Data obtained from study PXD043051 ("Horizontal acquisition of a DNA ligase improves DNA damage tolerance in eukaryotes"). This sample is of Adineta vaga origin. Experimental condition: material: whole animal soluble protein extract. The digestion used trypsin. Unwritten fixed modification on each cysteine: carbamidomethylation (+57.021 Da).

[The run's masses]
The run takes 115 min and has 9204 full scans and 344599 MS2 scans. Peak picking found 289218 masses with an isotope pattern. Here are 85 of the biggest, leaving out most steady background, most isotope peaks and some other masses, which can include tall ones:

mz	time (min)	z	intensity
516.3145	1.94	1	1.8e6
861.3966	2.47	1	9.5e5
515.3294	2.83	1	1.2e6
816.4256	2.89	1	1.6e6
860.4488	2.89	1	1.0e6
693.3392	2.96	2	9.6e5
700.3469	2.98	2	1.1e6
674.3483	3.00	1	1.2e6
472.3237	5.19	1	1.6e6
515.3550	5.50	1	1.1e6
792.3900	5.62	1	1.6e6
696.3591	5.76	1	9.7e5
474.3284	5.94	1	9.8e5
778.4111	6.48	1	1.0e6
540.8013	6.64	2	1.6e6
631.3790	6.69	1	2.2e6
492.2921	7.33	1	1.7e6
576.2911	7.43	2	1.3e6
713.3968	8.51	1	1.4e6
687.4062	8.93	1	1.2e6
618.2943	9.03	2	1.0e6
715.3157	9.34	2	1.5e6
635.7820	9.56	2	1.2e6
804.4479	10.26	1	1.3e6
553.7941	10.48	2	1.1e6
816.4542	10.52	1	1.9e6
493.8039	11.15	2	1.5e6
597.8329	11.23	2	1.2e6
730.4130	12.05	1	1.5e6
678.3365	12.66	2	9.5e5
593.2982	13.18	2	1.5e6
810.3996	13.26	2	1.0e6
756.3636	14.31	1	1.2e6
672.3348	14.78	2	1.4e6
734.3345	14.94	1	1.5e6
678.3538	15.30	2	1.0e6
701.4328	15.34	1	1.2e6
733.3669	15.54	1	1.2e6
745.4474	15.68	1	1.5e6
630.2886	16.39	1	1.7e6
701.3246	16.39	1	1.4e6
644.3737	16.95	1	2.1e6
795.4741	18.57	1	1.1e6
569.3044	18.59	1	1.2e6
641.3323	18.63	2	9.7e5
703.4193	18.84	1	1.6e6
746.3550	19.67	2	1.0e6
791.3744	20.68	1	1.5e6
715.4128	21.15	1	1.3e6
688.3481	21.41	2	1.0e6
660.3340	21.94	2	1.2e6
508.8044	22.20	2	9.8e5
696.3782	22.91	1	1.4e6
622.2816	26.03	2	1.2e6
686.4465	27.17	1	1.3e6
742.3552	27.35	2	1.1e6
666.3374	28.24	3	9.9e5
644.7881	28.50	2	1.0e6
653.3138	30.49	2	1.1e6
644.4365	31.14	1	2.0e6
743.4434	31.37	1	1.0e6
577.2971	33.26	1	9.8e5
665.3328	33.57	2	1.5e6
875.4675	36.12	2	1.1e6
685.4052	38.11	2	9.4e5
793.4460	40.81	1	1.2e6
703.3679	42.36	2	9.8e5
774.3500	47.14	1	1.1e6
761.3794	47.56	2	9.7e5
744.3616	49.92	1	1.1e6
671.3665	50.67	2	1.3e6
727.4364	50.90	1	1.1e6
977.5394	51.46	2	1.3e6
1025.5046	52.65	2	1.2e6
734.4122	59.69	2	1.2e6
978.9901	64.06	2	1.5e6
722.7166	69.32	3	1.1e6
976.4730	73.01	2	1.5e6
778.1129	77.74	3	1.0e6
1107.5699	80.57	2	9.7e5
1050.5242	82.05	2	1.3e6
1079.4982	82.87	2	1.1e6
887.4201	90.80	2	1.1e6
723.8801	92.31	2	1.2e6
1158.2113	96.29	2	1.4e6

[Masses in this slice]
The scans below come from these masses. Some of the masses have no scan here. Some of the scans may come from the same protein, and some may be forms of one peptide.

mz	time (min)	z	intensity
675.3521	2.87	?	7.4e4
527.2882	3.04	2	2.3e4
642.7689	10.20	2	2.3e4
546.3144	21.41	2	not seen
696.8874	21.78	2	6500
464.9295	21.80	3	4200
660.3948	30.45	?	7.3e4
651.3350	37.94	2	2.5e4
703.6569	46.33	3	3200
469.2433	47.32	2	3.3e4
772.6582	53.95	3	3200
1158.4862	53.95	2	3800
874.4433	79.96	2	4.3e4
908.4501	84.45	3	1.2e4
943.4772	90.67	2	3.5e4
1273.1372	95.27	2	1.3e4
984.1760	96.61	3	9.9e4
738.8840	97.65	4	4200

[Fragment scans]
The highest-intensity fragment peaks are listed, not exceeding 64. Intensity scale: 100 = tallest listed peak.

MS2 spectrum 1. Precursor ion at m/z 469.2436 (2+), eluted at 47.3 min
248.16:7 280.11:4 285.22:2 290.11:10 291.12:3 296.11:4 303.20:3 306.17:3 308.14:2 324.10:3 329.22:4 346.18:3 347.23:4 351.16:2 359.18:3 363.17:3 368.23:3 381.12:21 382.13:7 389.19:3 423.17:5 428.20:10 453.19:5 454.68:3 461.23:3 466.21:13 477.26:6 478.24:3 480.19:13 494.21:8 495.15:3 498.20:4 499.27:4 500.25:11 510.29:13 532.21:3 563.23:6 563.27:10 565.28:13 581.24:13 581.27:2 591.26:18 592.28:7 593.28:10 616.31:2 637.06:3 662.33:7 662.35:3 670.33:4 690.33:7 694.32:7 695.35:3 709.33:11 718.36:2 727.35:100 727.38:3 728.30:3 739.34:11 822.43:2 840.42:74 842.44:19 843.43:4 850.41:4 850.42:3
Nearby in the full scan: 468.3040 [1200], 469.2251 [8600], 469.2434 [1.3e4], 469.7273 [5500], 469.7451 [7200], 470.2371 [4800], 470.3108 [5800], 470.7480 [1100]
Match: PIGCYVTK
Chance of being right: 99%
Labelled peaks: y6+ at 727.35 | y7+ at 840.42 | internal GCY at 381.12 | b5+ at 591.26 | y4+ at 510.29 | internal GCYV at 480.19 | y6-H2O+ at 709.33 | a5+ at 563.27 | b4+ at 428.20 | internal IGCY at 494.21 | b6+ at 690.33 | a6+ at 662.33 | y2+ at 248.16 | internal CYV at 423.17 | y5+ at 670.33 | y3-H2O+ at 329.22 | y3+ at 347.23 | y7-H2O+ at 822.43

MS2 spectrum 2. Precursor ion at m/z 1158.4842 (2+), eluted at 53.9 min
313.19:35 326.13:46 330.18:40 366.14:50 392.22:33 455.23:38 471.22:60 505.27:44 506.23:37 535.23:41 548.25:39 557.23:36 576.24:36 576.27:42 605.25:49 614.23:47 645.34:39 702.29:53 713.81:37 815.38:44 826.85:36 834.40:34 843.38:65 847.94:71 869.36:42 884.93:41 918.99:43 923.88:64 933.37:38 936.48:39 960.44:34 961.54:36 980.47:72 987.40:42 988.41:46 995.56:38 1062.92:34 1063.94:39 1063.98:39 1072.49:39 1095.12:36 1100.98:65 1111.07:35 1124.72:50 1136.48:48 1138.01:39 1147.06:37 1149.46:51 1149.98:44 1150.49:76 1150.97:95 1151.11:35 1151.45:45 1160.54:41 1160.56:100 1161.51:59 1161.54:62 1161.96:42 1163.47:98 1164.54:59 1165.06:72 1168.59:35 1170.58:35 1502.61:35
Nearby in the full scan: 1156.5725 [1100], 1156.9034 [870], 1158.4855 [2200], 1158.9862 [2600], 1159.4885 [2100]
Match: DNLQCAICMDDFKENDEAK
Chance of being right: 90%
Labelled peaks: y8+ at 980.47 | y18++ at 1100.98 | b4+ at 471.22 | b6+ at 702.29 | p-H2O++ at 1149.46 | b5-NH3+ at 614.23 | b3-NH3+ at 326.13 | b7+ at 815.38 | p-NH3++ at 1149.98 | y16++ at 987.40 | y5+ at 576.27 | y9++ at 548.25

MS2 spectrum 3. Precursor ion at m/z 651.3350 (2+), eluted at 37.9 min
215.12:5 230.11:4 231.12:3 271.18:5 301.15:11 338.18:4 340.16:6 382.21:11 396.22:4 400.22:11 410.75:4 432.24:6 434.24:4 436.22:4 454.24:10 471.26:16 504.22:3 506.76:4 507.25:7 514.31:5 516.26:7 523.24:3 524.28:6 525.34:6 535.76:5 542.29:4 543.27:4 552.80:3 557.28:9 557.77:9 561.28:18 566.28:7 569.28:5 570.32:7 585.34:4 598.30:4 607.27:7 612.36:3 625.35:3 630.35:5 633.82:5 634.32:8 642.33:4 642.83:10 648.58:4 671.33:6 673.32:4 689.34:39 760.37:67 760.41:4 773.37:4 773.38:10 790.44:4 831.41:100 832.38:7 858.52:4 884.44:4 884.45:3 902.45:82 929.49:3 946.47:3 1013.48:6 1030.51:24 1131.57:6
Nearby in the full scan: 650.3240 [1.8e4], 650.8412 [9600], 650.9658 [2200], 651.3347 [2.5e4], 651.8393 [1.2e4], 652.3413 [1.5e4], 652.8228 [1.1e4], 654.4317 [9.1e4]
Match: GLTQAAAQEWAR
Chance of being right: 99%
Labelled peaks: y7+ at 831.41 | y8+ at 902.45 | y6+ at 760.37 | y5+ at 689.34 | y9+ at 1030.51 | y4+ at 561.28 | b5+ at 471.26 | b4+ at 400.22 | internal TQA at 301.15 | b4-H2O+ at 382.21 | y10-H2O++ at 557.28 | y10-NH3++ at 557.77 | y10++ at 566.28 | y9-NH3+ at 1013.48 | y10+ at 1131.57 | b6-H2O+ at 524.28 | y5-H2O+ at 671.33 | y3+ at 432.24 | p-H2O++ at 642.33 | y9-H2O++ at 506.76 | y8-H2O+ at 884.44 | b6+ at 542.29 | y4-H2O+ at 543.27

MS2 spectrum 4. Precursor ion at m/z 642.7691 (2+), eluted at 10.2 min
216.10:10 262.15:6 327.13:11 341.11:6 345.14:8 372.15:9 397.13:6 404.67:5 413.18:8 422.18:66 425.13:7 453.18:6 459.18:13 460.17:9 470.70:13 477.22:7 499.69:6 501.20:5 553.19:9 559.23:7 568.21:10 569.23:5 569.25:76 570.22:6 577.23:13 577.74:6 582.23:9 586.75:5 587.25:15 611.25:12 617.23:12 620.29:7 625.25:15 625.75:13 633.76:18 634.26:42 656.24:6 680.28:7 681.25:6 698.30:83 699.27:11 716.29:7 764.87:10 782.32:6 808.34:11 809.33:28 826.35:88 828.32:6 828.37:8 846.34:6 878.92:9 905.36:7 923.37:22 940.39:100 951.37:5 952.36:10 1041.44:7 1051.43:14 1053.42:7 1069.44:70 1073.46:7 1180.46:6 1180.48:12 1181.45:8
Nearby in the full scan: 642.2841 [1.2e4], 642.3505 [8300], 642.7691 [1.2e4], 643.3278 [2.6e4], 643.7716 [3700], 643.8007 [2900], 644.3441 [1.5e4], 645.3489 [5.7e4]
Match: NTENQEFCSR
Chance of being right: 99%
Labelled peaks: y7+ at 940.39 | y6+ at 826.35 | y5+ at 698.30 | y4+ at 569.25 | y8+ at 1069.44 | y3+ at 422.18 | p-NH3++ at 634.26 | y6-NH3+ at 809.33 | y7-NH3+ at 923.37 | p-H2O++ at 633.76 | b5+ at 587.25 | y8-H2O+ at 1051.43 | b4+ at 459.18 | y9-NH3++ at 577.23 | y7++ at 470.70 | b3-H2O+ at 327.13 | b6-NH3+ at 699.27 | y6-H2O+ at 808.34 | b2+ at 216.10 | internal ENQ at 372.15 | b3+ at 345.14 | y5-H2O+ at 680.28 | b6+ at 716.29 | y2+ at 262.15 | b7-NH3+ at 846.34 | b5-NH3+ at 570.22 | b5-H2O+ at 569.23 | internal ENQE at 501.20 | y6-H2O++ at 404.67

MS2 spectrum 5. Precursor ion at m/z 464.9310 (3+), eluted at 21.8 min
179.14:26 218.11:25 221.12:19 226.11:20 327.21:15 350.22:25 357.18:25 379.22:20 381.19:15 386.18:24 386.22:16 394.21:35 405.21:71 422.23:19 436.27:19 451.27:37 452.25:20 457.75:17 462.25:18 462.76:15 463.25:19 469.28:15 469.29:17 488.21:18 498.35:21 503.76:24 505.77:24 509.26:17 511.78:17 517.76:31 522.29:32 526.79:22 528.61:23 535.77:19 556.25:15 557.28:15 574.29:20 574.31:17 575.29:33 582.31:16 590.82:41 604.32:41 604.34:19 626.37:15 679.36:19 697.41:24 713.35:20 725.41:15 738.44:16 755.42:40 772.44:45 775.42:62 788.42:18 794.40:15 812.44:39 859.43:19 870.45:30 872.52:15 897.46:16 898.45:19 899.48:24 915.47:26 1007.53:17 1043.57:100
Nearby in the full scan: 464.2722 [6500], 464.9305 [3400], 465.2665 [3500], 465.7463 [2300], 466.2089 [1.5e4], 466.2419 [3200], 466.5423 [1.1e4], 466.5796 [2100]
Match: LVHGDVFRPPQK
Chance of being right: 90%
Labelled peaks: y9+ at 1043.57 | y6+ at 772.44 | y10++ at 590.82 | y6-NH3+ at 755.42 | y4-H2O+ at 451.27 | y10+++ at 394.21 | y9++ at 522.29 | b3+ at 350.22 | y4-NH3+ at 452.25 | y7++ at 436.27 | y10-NH3++ at 582.31 | y4+ at 469.28 | b8++ at 462.76

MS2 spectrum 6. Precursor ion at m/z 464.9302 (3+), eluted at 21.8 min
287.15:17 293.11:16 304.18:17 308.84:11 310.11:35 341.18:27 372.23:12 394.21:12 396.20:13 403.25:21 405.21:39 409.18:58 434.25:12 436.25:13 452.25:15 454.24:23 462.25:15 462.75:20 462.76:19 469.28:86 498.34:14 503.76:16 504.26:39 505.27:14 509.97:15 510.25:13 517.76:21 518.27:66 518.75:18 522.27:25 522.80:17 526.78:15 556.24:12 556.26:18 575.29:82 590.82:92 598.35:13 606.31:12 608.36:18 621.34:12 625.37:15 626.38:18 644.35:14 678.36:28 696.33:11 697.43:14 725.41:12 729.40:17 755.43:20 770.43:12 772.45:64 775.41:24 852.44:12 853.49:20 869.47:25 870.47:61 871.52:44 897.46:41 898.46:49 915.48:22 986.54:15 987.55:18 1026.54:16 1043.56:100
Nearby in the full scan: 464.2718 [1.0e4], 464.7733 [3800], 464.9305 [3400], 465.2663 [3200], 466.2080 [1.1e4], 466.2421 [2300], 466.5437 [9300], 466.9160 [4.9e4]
The same precursor as scan 5 and at about the same time. The peaks in common include that scan's b8++, y4+, y6+, y9+ and y10++.
Match: LVHGDVFRPPQK
Chance of being right: 99%
Labelled peaks: y9+ at 1043.56 | y10++ at 590.82 | y4+ at 469.28 | y6+ at 772.45 | internal VHGD at 409.18 | y7+ at 871.52 | b5-H2O+ at 504.26 | internal HGD at 310.11 | b5+ at 522.27 | b8-NH3++ at 454.24 | internal VFR at 403.25 | y6-NH3+ at 755.43 | b8++ at 462.76 | y8+ iso1 at 987.55 | y5-NH3+ at 608.36 | y9-NH3+ at 1026.54 | y4-NH3+ at 452.25 | y8+ at 986.54 | y5+ at 625.37 | y3+ at 372.23 | b6+ at 621.34

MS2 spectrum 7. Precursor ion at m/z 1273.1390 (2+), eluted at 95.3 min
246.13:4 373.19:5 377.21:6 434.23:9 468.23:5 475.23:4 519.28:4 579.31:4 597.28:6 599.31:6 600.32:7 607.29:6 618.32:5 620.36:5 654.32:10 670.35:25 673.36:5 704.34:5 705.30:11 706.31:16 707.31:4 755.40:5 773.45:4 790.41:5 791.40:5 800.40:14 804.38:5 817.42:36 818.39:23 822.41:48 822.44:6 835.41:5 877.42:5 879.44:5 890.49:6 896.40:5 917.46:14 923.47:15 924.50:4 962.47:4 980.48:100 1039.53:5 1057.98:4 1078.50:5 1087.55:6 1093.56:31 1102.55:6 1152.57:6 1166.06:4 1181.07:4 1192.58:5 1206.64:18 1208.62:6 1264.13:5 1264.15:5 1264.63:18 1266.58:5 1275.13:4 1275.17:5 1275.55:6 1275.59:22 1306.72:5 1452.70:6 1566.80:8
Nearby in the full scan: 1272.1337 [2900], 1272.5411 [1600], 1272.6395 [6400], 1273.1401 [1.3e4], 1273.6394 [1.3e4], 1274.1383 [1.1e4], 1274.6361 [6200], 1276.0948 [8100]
Match: GALMTCAIVCYVLLGTPAGYTSAR
Chance of being right: 99%
Labelled peaks: y10+ at 980.48 | y8+ at 822.41 | y11+ at 1093.56 | b8+ at 818.39 | y12+ at 1206.64 | p-NH3++ at 1264.63 | y9+ at 923.47 | b9+ at 917.46 | b7+ at 705.30 | y6+ at 654.32 | y4+ at 434.23 | y21++ at 1152.57 | b13+ at 1452.70 | p-H2O++ at 1264.13 | b4+ at 373.19 | y10-H2O+ at 962.47

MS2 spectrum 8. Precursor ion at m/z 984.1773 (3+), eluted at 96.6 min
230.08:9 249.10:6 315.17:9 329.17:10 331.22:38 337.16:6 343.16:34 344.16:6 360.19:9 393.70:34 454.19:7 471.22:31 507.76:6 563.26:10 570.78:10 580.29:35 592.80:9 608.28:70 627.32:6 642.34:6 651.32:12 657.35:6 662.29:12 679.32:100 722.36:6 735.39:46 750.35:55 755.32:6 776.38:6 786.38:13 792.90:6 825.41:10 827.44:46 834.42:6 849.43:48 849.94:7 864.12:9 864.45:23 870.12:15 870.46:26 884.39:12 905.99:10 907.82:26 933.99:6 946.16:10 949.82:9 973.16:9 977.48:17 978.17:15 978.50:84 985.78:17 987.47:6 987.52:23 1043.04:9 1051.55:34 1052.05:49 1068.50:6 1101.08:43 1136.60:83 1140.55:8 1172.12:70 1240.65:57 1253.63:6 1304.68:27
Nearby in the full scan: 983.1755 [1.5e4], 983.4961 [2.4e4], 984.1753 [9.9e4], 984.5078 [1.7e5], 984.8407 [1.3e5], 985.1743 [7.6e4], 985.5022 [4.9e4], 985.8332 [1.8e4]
Match: NN[Deamidated]IQHAGVQYVLDSVILALDENPDRR
Chance of being right: 55%
Competing matches: N[Deamidated]NIQHAGVQYVLDSVILALDENPDRR (35%)
Localization is not certain.
Labelled peaks, assuming the first: b6+ at 679.32 | p-NH3+++ at 978.50 | y20++ at 1136.60 | b5+ at 608.28 | y21++ at 1172.12 | y22++ at 1240.65 | y2+ at 331.22 | a5+ at 580.29 | b3+ at 343.16 | y6++ at 393.70 | b4+ at 471.22 | y23++ at 1304.68 | y23+++ iso1 at 870.46 | y24+++ at 907.82 | p-H2O+++ at 978.17 | y23+++ at 870.12 | y6+ at 786.38 | y7-NH3+ at 884.39 | a6+ at 651.32 | b6-NH3+ at 662.29 | y25+++ at 946.16 | y5++ at 329.17 | a3+ at 315.17 | b2+ at 230.08 | b4-NH3+ at 454.19 | y5+ at 657.35 | y9-NH3+ at 1068.50 | internal QHA at 337.16 | y8++ at 507.76

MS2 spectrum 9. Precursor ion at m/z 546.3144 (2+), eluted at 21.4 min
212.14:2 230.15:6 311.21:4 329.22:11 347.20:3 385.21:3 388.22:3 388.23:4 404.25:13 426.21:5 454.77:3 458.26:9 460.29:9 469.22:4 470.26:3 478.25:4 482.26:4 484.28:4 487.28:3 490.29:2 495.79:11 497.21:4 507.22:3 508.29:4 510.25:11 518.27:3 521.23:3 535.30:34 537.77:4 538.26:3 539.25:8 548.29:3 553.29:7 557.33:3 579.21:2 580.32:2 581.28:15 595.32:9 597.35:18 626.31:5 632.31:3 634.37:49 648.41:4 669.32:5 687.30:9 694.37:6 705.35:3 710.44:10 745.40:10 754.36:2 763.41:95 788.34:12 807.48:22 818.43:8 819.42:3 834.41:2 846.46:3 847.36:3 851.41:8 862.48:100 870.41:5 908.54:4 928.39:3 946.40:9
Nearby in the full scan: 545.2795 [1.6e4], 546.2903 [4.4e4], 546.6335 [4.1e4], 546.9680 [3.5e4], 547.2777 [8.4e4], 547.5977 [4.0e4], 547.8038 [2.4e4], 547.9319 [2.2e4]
Match: TKVEVFVNR
Chance of being right: 99%
Labelled peaks: y7+ at 862.48 | y6+ at 763.41 | y5+ at 634.37 | y4+ at 535.30 | b3+ at 329.22 | y8++ at 495.79 | y6-H2O+ at 745.40 | b4+ at 458.26 | b2+ at 230.15 | y3+ at 388.23 | b3-H2O+ at 311.21 | b5+ at 557.33 | y4-NH3+ at 518.27 | y8-NH3++ at 487.28 | b2-H2O+ at 212.14
Another precursor seems to contribute: HAGLMAISATGEGCHK [z=3] - b5+ at 510.25 | b6+ at 581.28 | b7+ at 694.37 | y7+ at 788.34

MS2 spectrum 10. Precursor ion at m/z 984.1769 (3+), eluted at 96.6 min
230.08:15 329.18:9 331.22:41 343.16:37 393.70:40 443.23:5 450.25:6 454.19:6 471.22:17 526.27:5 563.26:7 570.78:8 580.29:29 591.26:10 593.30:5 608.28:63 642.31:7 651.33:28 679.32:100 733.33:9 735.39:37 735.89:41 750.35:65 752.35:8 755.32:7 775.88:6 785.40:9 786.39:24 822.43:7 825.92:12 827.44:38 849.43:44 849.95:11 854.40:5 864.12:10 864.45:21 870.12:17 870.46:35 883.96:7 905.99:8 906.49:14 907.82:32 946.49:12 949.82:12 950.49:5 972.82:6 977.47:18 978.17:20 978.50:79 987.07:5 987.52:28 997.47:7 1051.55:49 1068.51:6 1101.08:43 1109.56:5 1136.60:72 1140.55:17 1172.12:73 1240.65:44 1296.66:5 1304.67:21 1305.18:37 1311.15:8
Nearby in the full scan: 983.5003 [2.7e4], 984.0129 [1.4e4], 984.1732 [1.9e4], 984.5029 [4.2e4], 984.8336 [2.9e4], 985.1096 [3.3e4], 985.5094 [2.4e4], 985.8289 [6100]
Match: N[Deamidated]NIQHAGVQYVLDSVILALDENPDRR
Chance of being right: 50%
Competing matches: NN[Deamidated]IQHAGVQYVLDSVILALDENPDRR (40%)
Localization is not certain.
Labelled peaks, assuming the first: b6+ at 679.32 | p-NH3+++ at 978.50 | y21++ at 1172.12 | y20++ at 1136.60 | b5+ at 608.28 | y22++ at 1240.65 | y2+ at 331.22 | y6++ at 393.70 | b3+ at 343.16 | y23++ iso1 at 1305.18 | y23+++ iso1 at 870.46 | y24+++ at 907.82 | a5+ at 580.29 | y6+ at 786.39 | y23++ at 1304.67 | p-H2O+++ at 978.17 | y23+++ at 870.12 | b4+ at 471.22 | b2+ at 230.08 | b5-NH3+ at 591.26 | y5++ at 329.18 | y8-NH3+ at 997.47 | b4-NH3+ at 454.19 | y9-NH3+ at 1068.51 | a4+ at 443.23 | y4-NH3+ at 526.27

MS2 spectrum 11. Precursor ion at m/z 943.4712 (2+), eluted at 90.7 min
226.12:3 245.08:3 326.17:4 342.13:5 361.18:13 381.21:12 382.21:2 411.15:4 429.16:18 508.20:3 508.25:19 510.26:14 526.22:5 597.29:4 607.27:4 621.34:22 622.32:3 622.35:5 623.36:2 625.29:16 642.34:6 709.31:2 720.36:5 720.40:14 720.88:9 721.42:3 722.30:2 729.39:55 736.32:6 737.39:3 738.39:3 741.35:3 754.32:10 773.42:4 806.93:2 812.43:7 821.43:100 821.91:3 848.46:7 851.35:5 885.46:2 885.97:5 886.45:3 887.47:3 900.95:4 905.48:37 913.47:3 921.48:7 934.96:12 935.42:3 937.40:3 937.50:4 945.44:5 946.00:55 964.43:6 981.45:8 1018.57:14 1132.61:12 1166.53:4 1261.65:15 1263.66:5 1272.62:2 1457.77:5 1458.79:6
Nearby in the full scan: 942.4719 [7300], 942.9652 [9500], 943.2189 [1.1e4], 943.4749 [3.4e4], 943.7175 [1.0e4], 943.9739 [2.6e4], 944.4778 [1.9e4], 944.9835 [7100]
Match: DEPSPVENLGQVLFGER
Chance of being right: 99%
Labelled peaks: y15++ at 821.43 | y13++ at 729.39 | y8+ at 905.48 | y5+ at 621.34 | y4+ at 508.25 | b4+ at 429.16 | b6+ at 625.29 | y11+ at 1261.65 | y6+ at 720.40 | internal PSPVE at 510.26 | y9+ at 1018.57 | y3+ at 361.18 | internal PSPV at 381.21 | y10+ at 1132.61 | p-NH3++ at 934.96 | b7+ at 754.32 | y13-NH3++ at 720.88 | b9+ at 981.45 | y7+ at 848.46 | y15-H2O++ at 812.43 | b9-NH3+ at 964.43 | b7-H2O+ at 736.32 | b3+ at 342.13 | y13+ at 1457.77 | b5+ at 526.22 | b8-NH3+ at 851.35 | b11+ at 1166.53 | a6+ at 597.29 | b4-H2O+ at 411.15 | internal PVE at 326.17 | b6-H2O+ at 607.27 | y8-H2O+ at 887.47 | b2+ at 245.08 | b5-H2O+ at 508.20 | y11-H2O++ at 622.32

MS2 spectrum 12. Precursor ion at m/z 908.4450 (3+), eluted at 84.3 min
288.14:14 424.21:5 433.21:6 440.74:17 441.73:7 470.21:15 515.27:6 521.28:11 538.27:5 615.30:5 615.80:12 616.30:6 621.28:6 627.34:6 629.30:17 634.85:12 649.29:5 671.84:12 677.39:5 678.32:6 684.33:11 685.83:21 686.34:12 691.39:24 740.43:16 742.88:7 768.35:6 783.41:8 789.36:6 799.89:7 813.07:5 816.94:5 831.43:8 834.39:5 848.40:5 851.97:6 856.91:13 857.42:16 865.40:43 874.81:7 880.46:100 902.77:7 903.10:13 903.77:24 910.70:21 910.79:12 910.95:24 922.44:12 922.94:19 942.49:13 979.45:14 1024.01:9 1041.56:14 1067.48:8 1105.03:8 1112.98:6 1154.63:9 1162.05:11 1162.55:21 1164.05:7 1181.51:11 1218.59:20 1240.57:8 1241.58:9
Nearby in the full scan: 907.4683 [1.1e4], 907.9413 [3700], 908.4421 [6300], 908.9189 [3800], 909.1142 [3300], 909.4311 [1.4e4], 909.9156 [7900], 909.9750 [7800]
Match: no peptide assigned

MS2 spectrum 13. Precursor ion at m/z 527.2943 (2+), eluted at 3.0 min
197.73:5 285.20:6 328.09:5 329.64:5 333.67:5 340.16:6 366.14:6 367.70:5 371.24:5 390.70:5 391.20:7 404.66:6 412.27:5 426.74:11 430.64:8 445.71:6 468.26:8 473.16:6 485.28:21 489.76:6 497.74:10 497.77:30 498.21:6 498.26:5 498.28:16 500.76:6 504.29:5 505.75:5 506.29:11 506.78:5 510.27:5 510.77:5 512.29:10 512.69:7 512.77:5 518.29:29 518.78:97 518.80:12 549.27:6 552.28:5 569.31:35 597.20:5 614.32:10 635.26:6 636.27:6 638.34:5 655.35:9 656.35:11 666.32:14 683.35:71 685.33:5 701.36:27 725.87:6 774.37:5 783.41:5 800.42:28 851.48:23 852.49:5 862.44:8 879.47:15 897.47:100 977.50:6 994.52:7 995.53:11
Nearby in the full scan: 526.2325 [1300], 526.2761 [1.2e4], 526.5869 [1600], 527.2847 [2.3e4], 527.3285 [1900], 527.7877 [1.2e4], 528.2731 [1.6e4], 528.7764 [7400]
Match: RPVSENPVR
Chance of being right: 99%
Labelled peaks: y8+ at 897.47 | p-NH3++ at 518.78 | b6+ at 683.35 | b5+ at 569.31 | p-H2O++ at 518.29 | y7+ at 800.42 | y6+ at 701.36 | a8+ at 851.48 | y4+ at 485.28 | b8+ at 879.47 | b6-NH3+ at 666.32 | y5+ at 614.32 | a6+ at 655.35 | b8-NH3+ at 862.44 | y4-NH3+ at 468.26 | y3+ at 371.24 | b6-NH3++ at 333.67 | y7-NH3+ at 783.41 | b5-NH3+ at 552.28 | b7++ at 390.70

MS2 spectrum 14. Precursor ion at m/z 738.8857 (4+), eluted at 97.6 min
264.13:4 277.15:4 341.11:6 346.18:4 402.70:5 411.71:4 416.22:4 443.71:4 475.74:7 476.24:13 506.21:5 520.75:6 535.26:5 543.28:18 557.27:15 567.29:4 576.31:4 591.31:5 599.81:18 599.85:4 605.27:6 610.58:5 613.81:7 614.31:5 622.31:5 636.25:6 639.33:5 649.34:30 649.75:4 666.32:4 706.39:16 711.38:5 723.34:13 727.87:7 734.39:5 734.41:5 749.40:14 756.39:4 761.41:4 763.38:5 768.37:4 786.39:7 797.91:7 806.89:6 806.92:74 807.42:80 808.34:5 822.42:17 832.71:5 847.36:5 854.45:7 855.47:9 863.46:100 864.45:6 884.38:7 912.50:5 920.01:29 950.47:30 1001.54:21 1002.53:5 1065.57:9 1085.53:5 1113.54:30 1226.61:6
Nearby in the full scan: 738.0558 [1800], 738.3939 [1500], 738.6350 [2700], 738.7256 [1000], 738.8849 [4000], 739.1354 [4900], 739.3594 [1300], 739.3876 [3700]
Match: NN[Deamidated]IQHAGVQYVLDSVILALDENPDRR selected as M+2
Chance of being right: 20%
Competing matches: N[Deamidated]NIQHAGVQYVLDSVILALDENPDRR selected as M+2 (20%); NNIQHAGVQYVLDSVILALDENPDRR selected as M+3 (10%)
The 1 Da shift has two readings: isotope or deamidation.
Labelled peaks, assuming the first: y15++ at 863.46 | y14++ iso1 at 807.42 | y14++ at 806.92 | y10++ at 599.81 | y9++ at 543.28 | y13++ at 749.40 | y7-NH3+ at 884.38 | y15-H2O++ at 854.45 | y14-H2O++ at 797.91 | y6+ at 786.39 | y9+ at 1085.53 | y10-NH3++ at 591.31 | y5-H2O+ at 639.33 | y6-H2O+ at 768.37

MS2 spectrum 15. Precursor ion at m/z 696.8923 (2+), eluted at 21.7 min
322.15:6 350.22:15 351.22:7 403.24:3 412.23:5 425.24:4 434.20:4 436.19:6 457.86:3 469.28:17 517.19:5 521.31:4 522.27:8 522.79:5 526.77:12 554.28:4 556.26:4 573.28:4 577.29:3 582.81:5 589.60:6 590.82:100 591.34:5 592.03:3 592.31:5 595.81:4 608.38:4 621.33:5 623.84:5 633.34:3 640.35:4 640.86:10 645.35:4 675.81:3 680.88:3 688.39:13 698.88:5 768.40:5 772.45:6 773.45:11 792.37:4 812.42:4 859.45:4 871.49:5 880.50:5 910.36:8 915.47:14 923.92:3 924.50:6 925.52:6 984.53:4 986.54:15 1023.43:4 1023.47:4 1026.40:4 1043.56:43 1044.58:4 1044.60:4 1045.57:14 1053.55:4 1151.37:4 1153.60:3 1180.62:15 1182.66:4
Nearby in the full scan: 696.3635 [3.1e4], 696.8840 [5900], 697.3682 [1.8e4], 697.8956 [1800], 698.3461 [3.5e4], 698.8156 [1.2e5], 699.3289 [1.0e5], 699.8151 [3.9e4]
Same neutral mass as scan 5, in a different charge state and at about the same time. The peaks in common include scan 5's b3+, y4+, y6+, y9+ and y10++.
Match: LVHGDVFRPPQK
Chance of being right: 99%
Labelled peaks: y10++ at 590.82 | y9+ at 1043.56 | y4+ at 469.28 | b3+ at 350.22 | y8+ at 986.54 | y10+ at 1180.62 | p-NH3++ at 688.39 | b5+ at 522.27 | b8+ at 924.50 | y6+ at 772.45 | b11++ at 623.84 | b6+ at 621.33 | b7+ at 768.40 | y11++ at 640.35

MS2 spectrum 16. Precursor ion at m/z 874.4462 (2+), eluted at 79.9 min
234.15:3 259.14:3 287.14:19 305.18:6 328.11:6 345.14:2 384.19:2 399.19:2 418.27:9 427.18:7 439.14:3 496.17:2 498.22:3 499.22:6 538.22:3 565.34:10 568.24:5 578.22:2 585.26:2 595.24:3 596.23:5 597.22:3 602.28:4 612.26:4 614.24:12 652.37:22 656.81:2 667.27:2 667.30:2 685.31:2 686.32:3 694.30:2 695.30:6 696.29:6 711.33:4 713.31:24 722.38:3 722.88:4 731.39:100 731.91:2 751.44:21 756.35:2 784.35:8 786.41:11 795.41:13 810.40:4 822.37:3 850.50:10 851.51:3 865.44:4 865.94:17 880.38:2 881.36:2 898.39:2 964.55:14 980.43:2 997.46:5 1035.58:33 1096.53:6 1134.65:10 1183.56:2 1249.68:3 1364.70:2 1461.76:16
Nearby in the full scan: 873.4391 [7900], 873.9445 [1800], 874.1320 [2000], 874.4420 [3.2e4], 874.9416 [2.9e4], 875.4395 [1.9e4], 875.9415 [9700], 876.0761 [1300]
Match: TGQPDDVANVVSFLASK
Chance of being right: 99%
Labelled peaks: y14++ at 731.39 | y10+ at 1035.58 | b7+ at 713.31 | y6+ at 652.37 | y7+ at 751.44 | b3+ at 287.14 | p-NH3++ at 865.94 | y14+ at 1461.76 | y9+ at 964.55 | y15++ at 795.41 | b6+ at 614.24 | y15-H2O++ at 786.41 | y5+ at 565.34 | y8+ at 850.50 | y11+ at 1134.65 | y4+ at 418.27 | b8+ at 784.35 | internal PDDV at 427.18 | b5+ at 499.22 | y3+ at 305.18 | b7-H2O+ at 695.30 | internal PDD at 328.11 | b11+ at 1096.53 | b10+ at 997.46 | b6-H2O+ at 596.23 | internal PDDVAN at 612.26 | p-H2O++ at 865.44 | y14-NH3++ at 722.88 | internal PDDVA at 498.22 | y12+ at 1249.68 | y2+ at 234.15 | y14-H2O++ at 722.38 | a3+ at 259.14 | a8+ at 756.35 | b9+ at 898.39 | y13+ at 1364.70 | b9-H2O+ at 880.38 | b12+ at 1183.56 | b4+ at 384.19 | b10-NH3+ at 980.43 | b9-NH3+ at 881.36 | a7+ at 685.31

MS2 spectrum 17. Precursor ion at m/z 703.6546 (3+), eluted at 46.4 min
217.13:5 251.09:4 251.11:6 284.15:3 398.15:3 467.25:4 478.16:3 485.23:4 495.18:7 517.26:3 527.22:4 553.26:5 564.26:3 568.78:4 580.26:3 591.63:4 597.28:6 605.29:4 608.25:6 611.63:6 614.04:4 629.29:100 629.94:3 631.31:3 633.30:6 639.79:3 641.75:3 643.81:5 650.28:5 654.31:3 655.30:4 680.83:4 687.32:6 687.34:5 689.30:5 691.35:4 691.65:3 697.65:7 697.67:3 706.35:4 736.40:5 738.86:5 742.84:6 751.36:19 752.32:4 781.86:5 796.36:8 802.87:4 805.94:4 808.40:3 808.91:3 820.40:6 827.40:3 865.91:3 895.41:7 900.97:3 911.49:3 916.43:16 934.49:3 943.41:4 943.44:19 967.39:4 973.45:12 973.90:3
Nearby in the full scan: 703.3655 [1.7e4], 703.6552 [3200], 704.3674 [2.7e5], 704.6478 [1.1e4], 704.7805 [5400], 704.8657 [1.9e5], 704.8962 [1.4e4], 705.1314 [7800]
Match: YDTDIQSQGK[Methyl]YYTDANGR
Chance of being right: 35%
Labelled peaks: y13++ at 751.36 | y17++ at 973.45 | y7+ at 796.36 | b4+ at 495.18 | p-H2O+++ at 697.65 | y12++ at 687.32 | y13-NH3++ at 742.84 | b5+ at 608.25 | y6+ at 633.30 | y11++ at 643.81 | a5+ at 580.26

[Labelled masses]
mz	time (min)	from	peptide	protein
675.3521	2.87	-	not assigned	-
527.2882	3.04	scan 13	RPVSENPVR	Transmembrane 9 superfamily member (A0A814P417)
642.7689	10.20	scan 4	NTENQEFCSR	a variant or close relative of Transmembrane 9 superfamily member (A0A814P417)
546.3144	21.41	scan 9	TKVEVFVNR	a variant or close relative of Transmembrane 9 superfamily member (A0A814P417)
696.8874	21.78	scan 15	LVHGDVFRPPQK	Transmembrane 9 superfamily member (A0A814P417)
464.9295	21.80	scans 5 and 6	LVHGDVFRPPQK	Transmembrane 9 superfamily member (A0A814P417)
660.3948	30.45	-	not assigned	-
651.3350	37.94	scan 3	GLTQAAAQEWAR	diacetyl reductase [(S)-acetoin forming] (A0A815TTI8)
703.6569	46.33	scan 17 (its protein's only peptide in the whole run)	YDTDIQSQGK[Methyl]YYTDANGR (only a guess)	Alpha-mannosidase (A0A815SVN0), if the peptide is right (rests on one peptide)
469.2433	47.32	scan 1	PIGCYVTK	Transmembrane 9 superfamily member (A0A814P417)
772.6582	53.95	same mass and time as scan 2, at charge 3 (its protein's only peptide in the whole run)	DNLQCAICMDDFKENDEAK	RING-type E3 ubiquitin transferase (A0A814FSN3) (rests on one peptide)
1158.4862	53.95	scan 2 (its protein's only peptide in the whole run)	DNLQCAICMDDFKENDEAK	RING-type E3 ubiquitin transferase (A0A814FSN3) (rests on one peptide)
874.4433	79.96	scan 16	TGQPDDVANVVSFLASK	diacetyl reductase [(S)-acetoin forming] (A0A815TTI8)
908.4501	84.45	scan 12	not assigned	-
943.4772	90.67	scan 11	DEPSPVENLGQVLFGER	Transmembrane 9 superfamily member (A0A814P417)
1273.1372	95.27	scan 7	GALMTCAIVCYVLLGTPAGYTSAR	Transmembrane 9 superfamily member (A0A814P417)
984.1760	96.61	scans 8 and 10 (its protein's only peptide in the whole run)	NN[Deamidated]IQHAGVQYVLDSVILALDENPDRR (site uncertain)	Alpha-mannosidase (A0A815SVN0) (rests on one peptide)
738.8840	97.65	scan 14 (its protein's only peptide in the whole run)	NN[Deamidated]IQHAGVQYVLDSVILALDENPDRR selected as M+2 (only a guess)	Alpha-mannosidase (A0A815SVN0), if the peptide is right (rests on one peptide)

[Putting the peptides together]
- Scans 1, 4, 5, 6, 7, 9, 11, 13 and 15: 7 peptides of Transmembrane 9 superfamily member (EDS130_LOCUS19986, A0A814P417, Adineta ricciae) or of its close relatives.
- Scans 3 and 16: 2 peptides of diacetyl reductase [(S)-acetoin forming] (EDS130_LOCUS42316, A0A815TTI8, Adineta ricciae). These scans cover residues 163-174 and 223-239 of its 258 residues.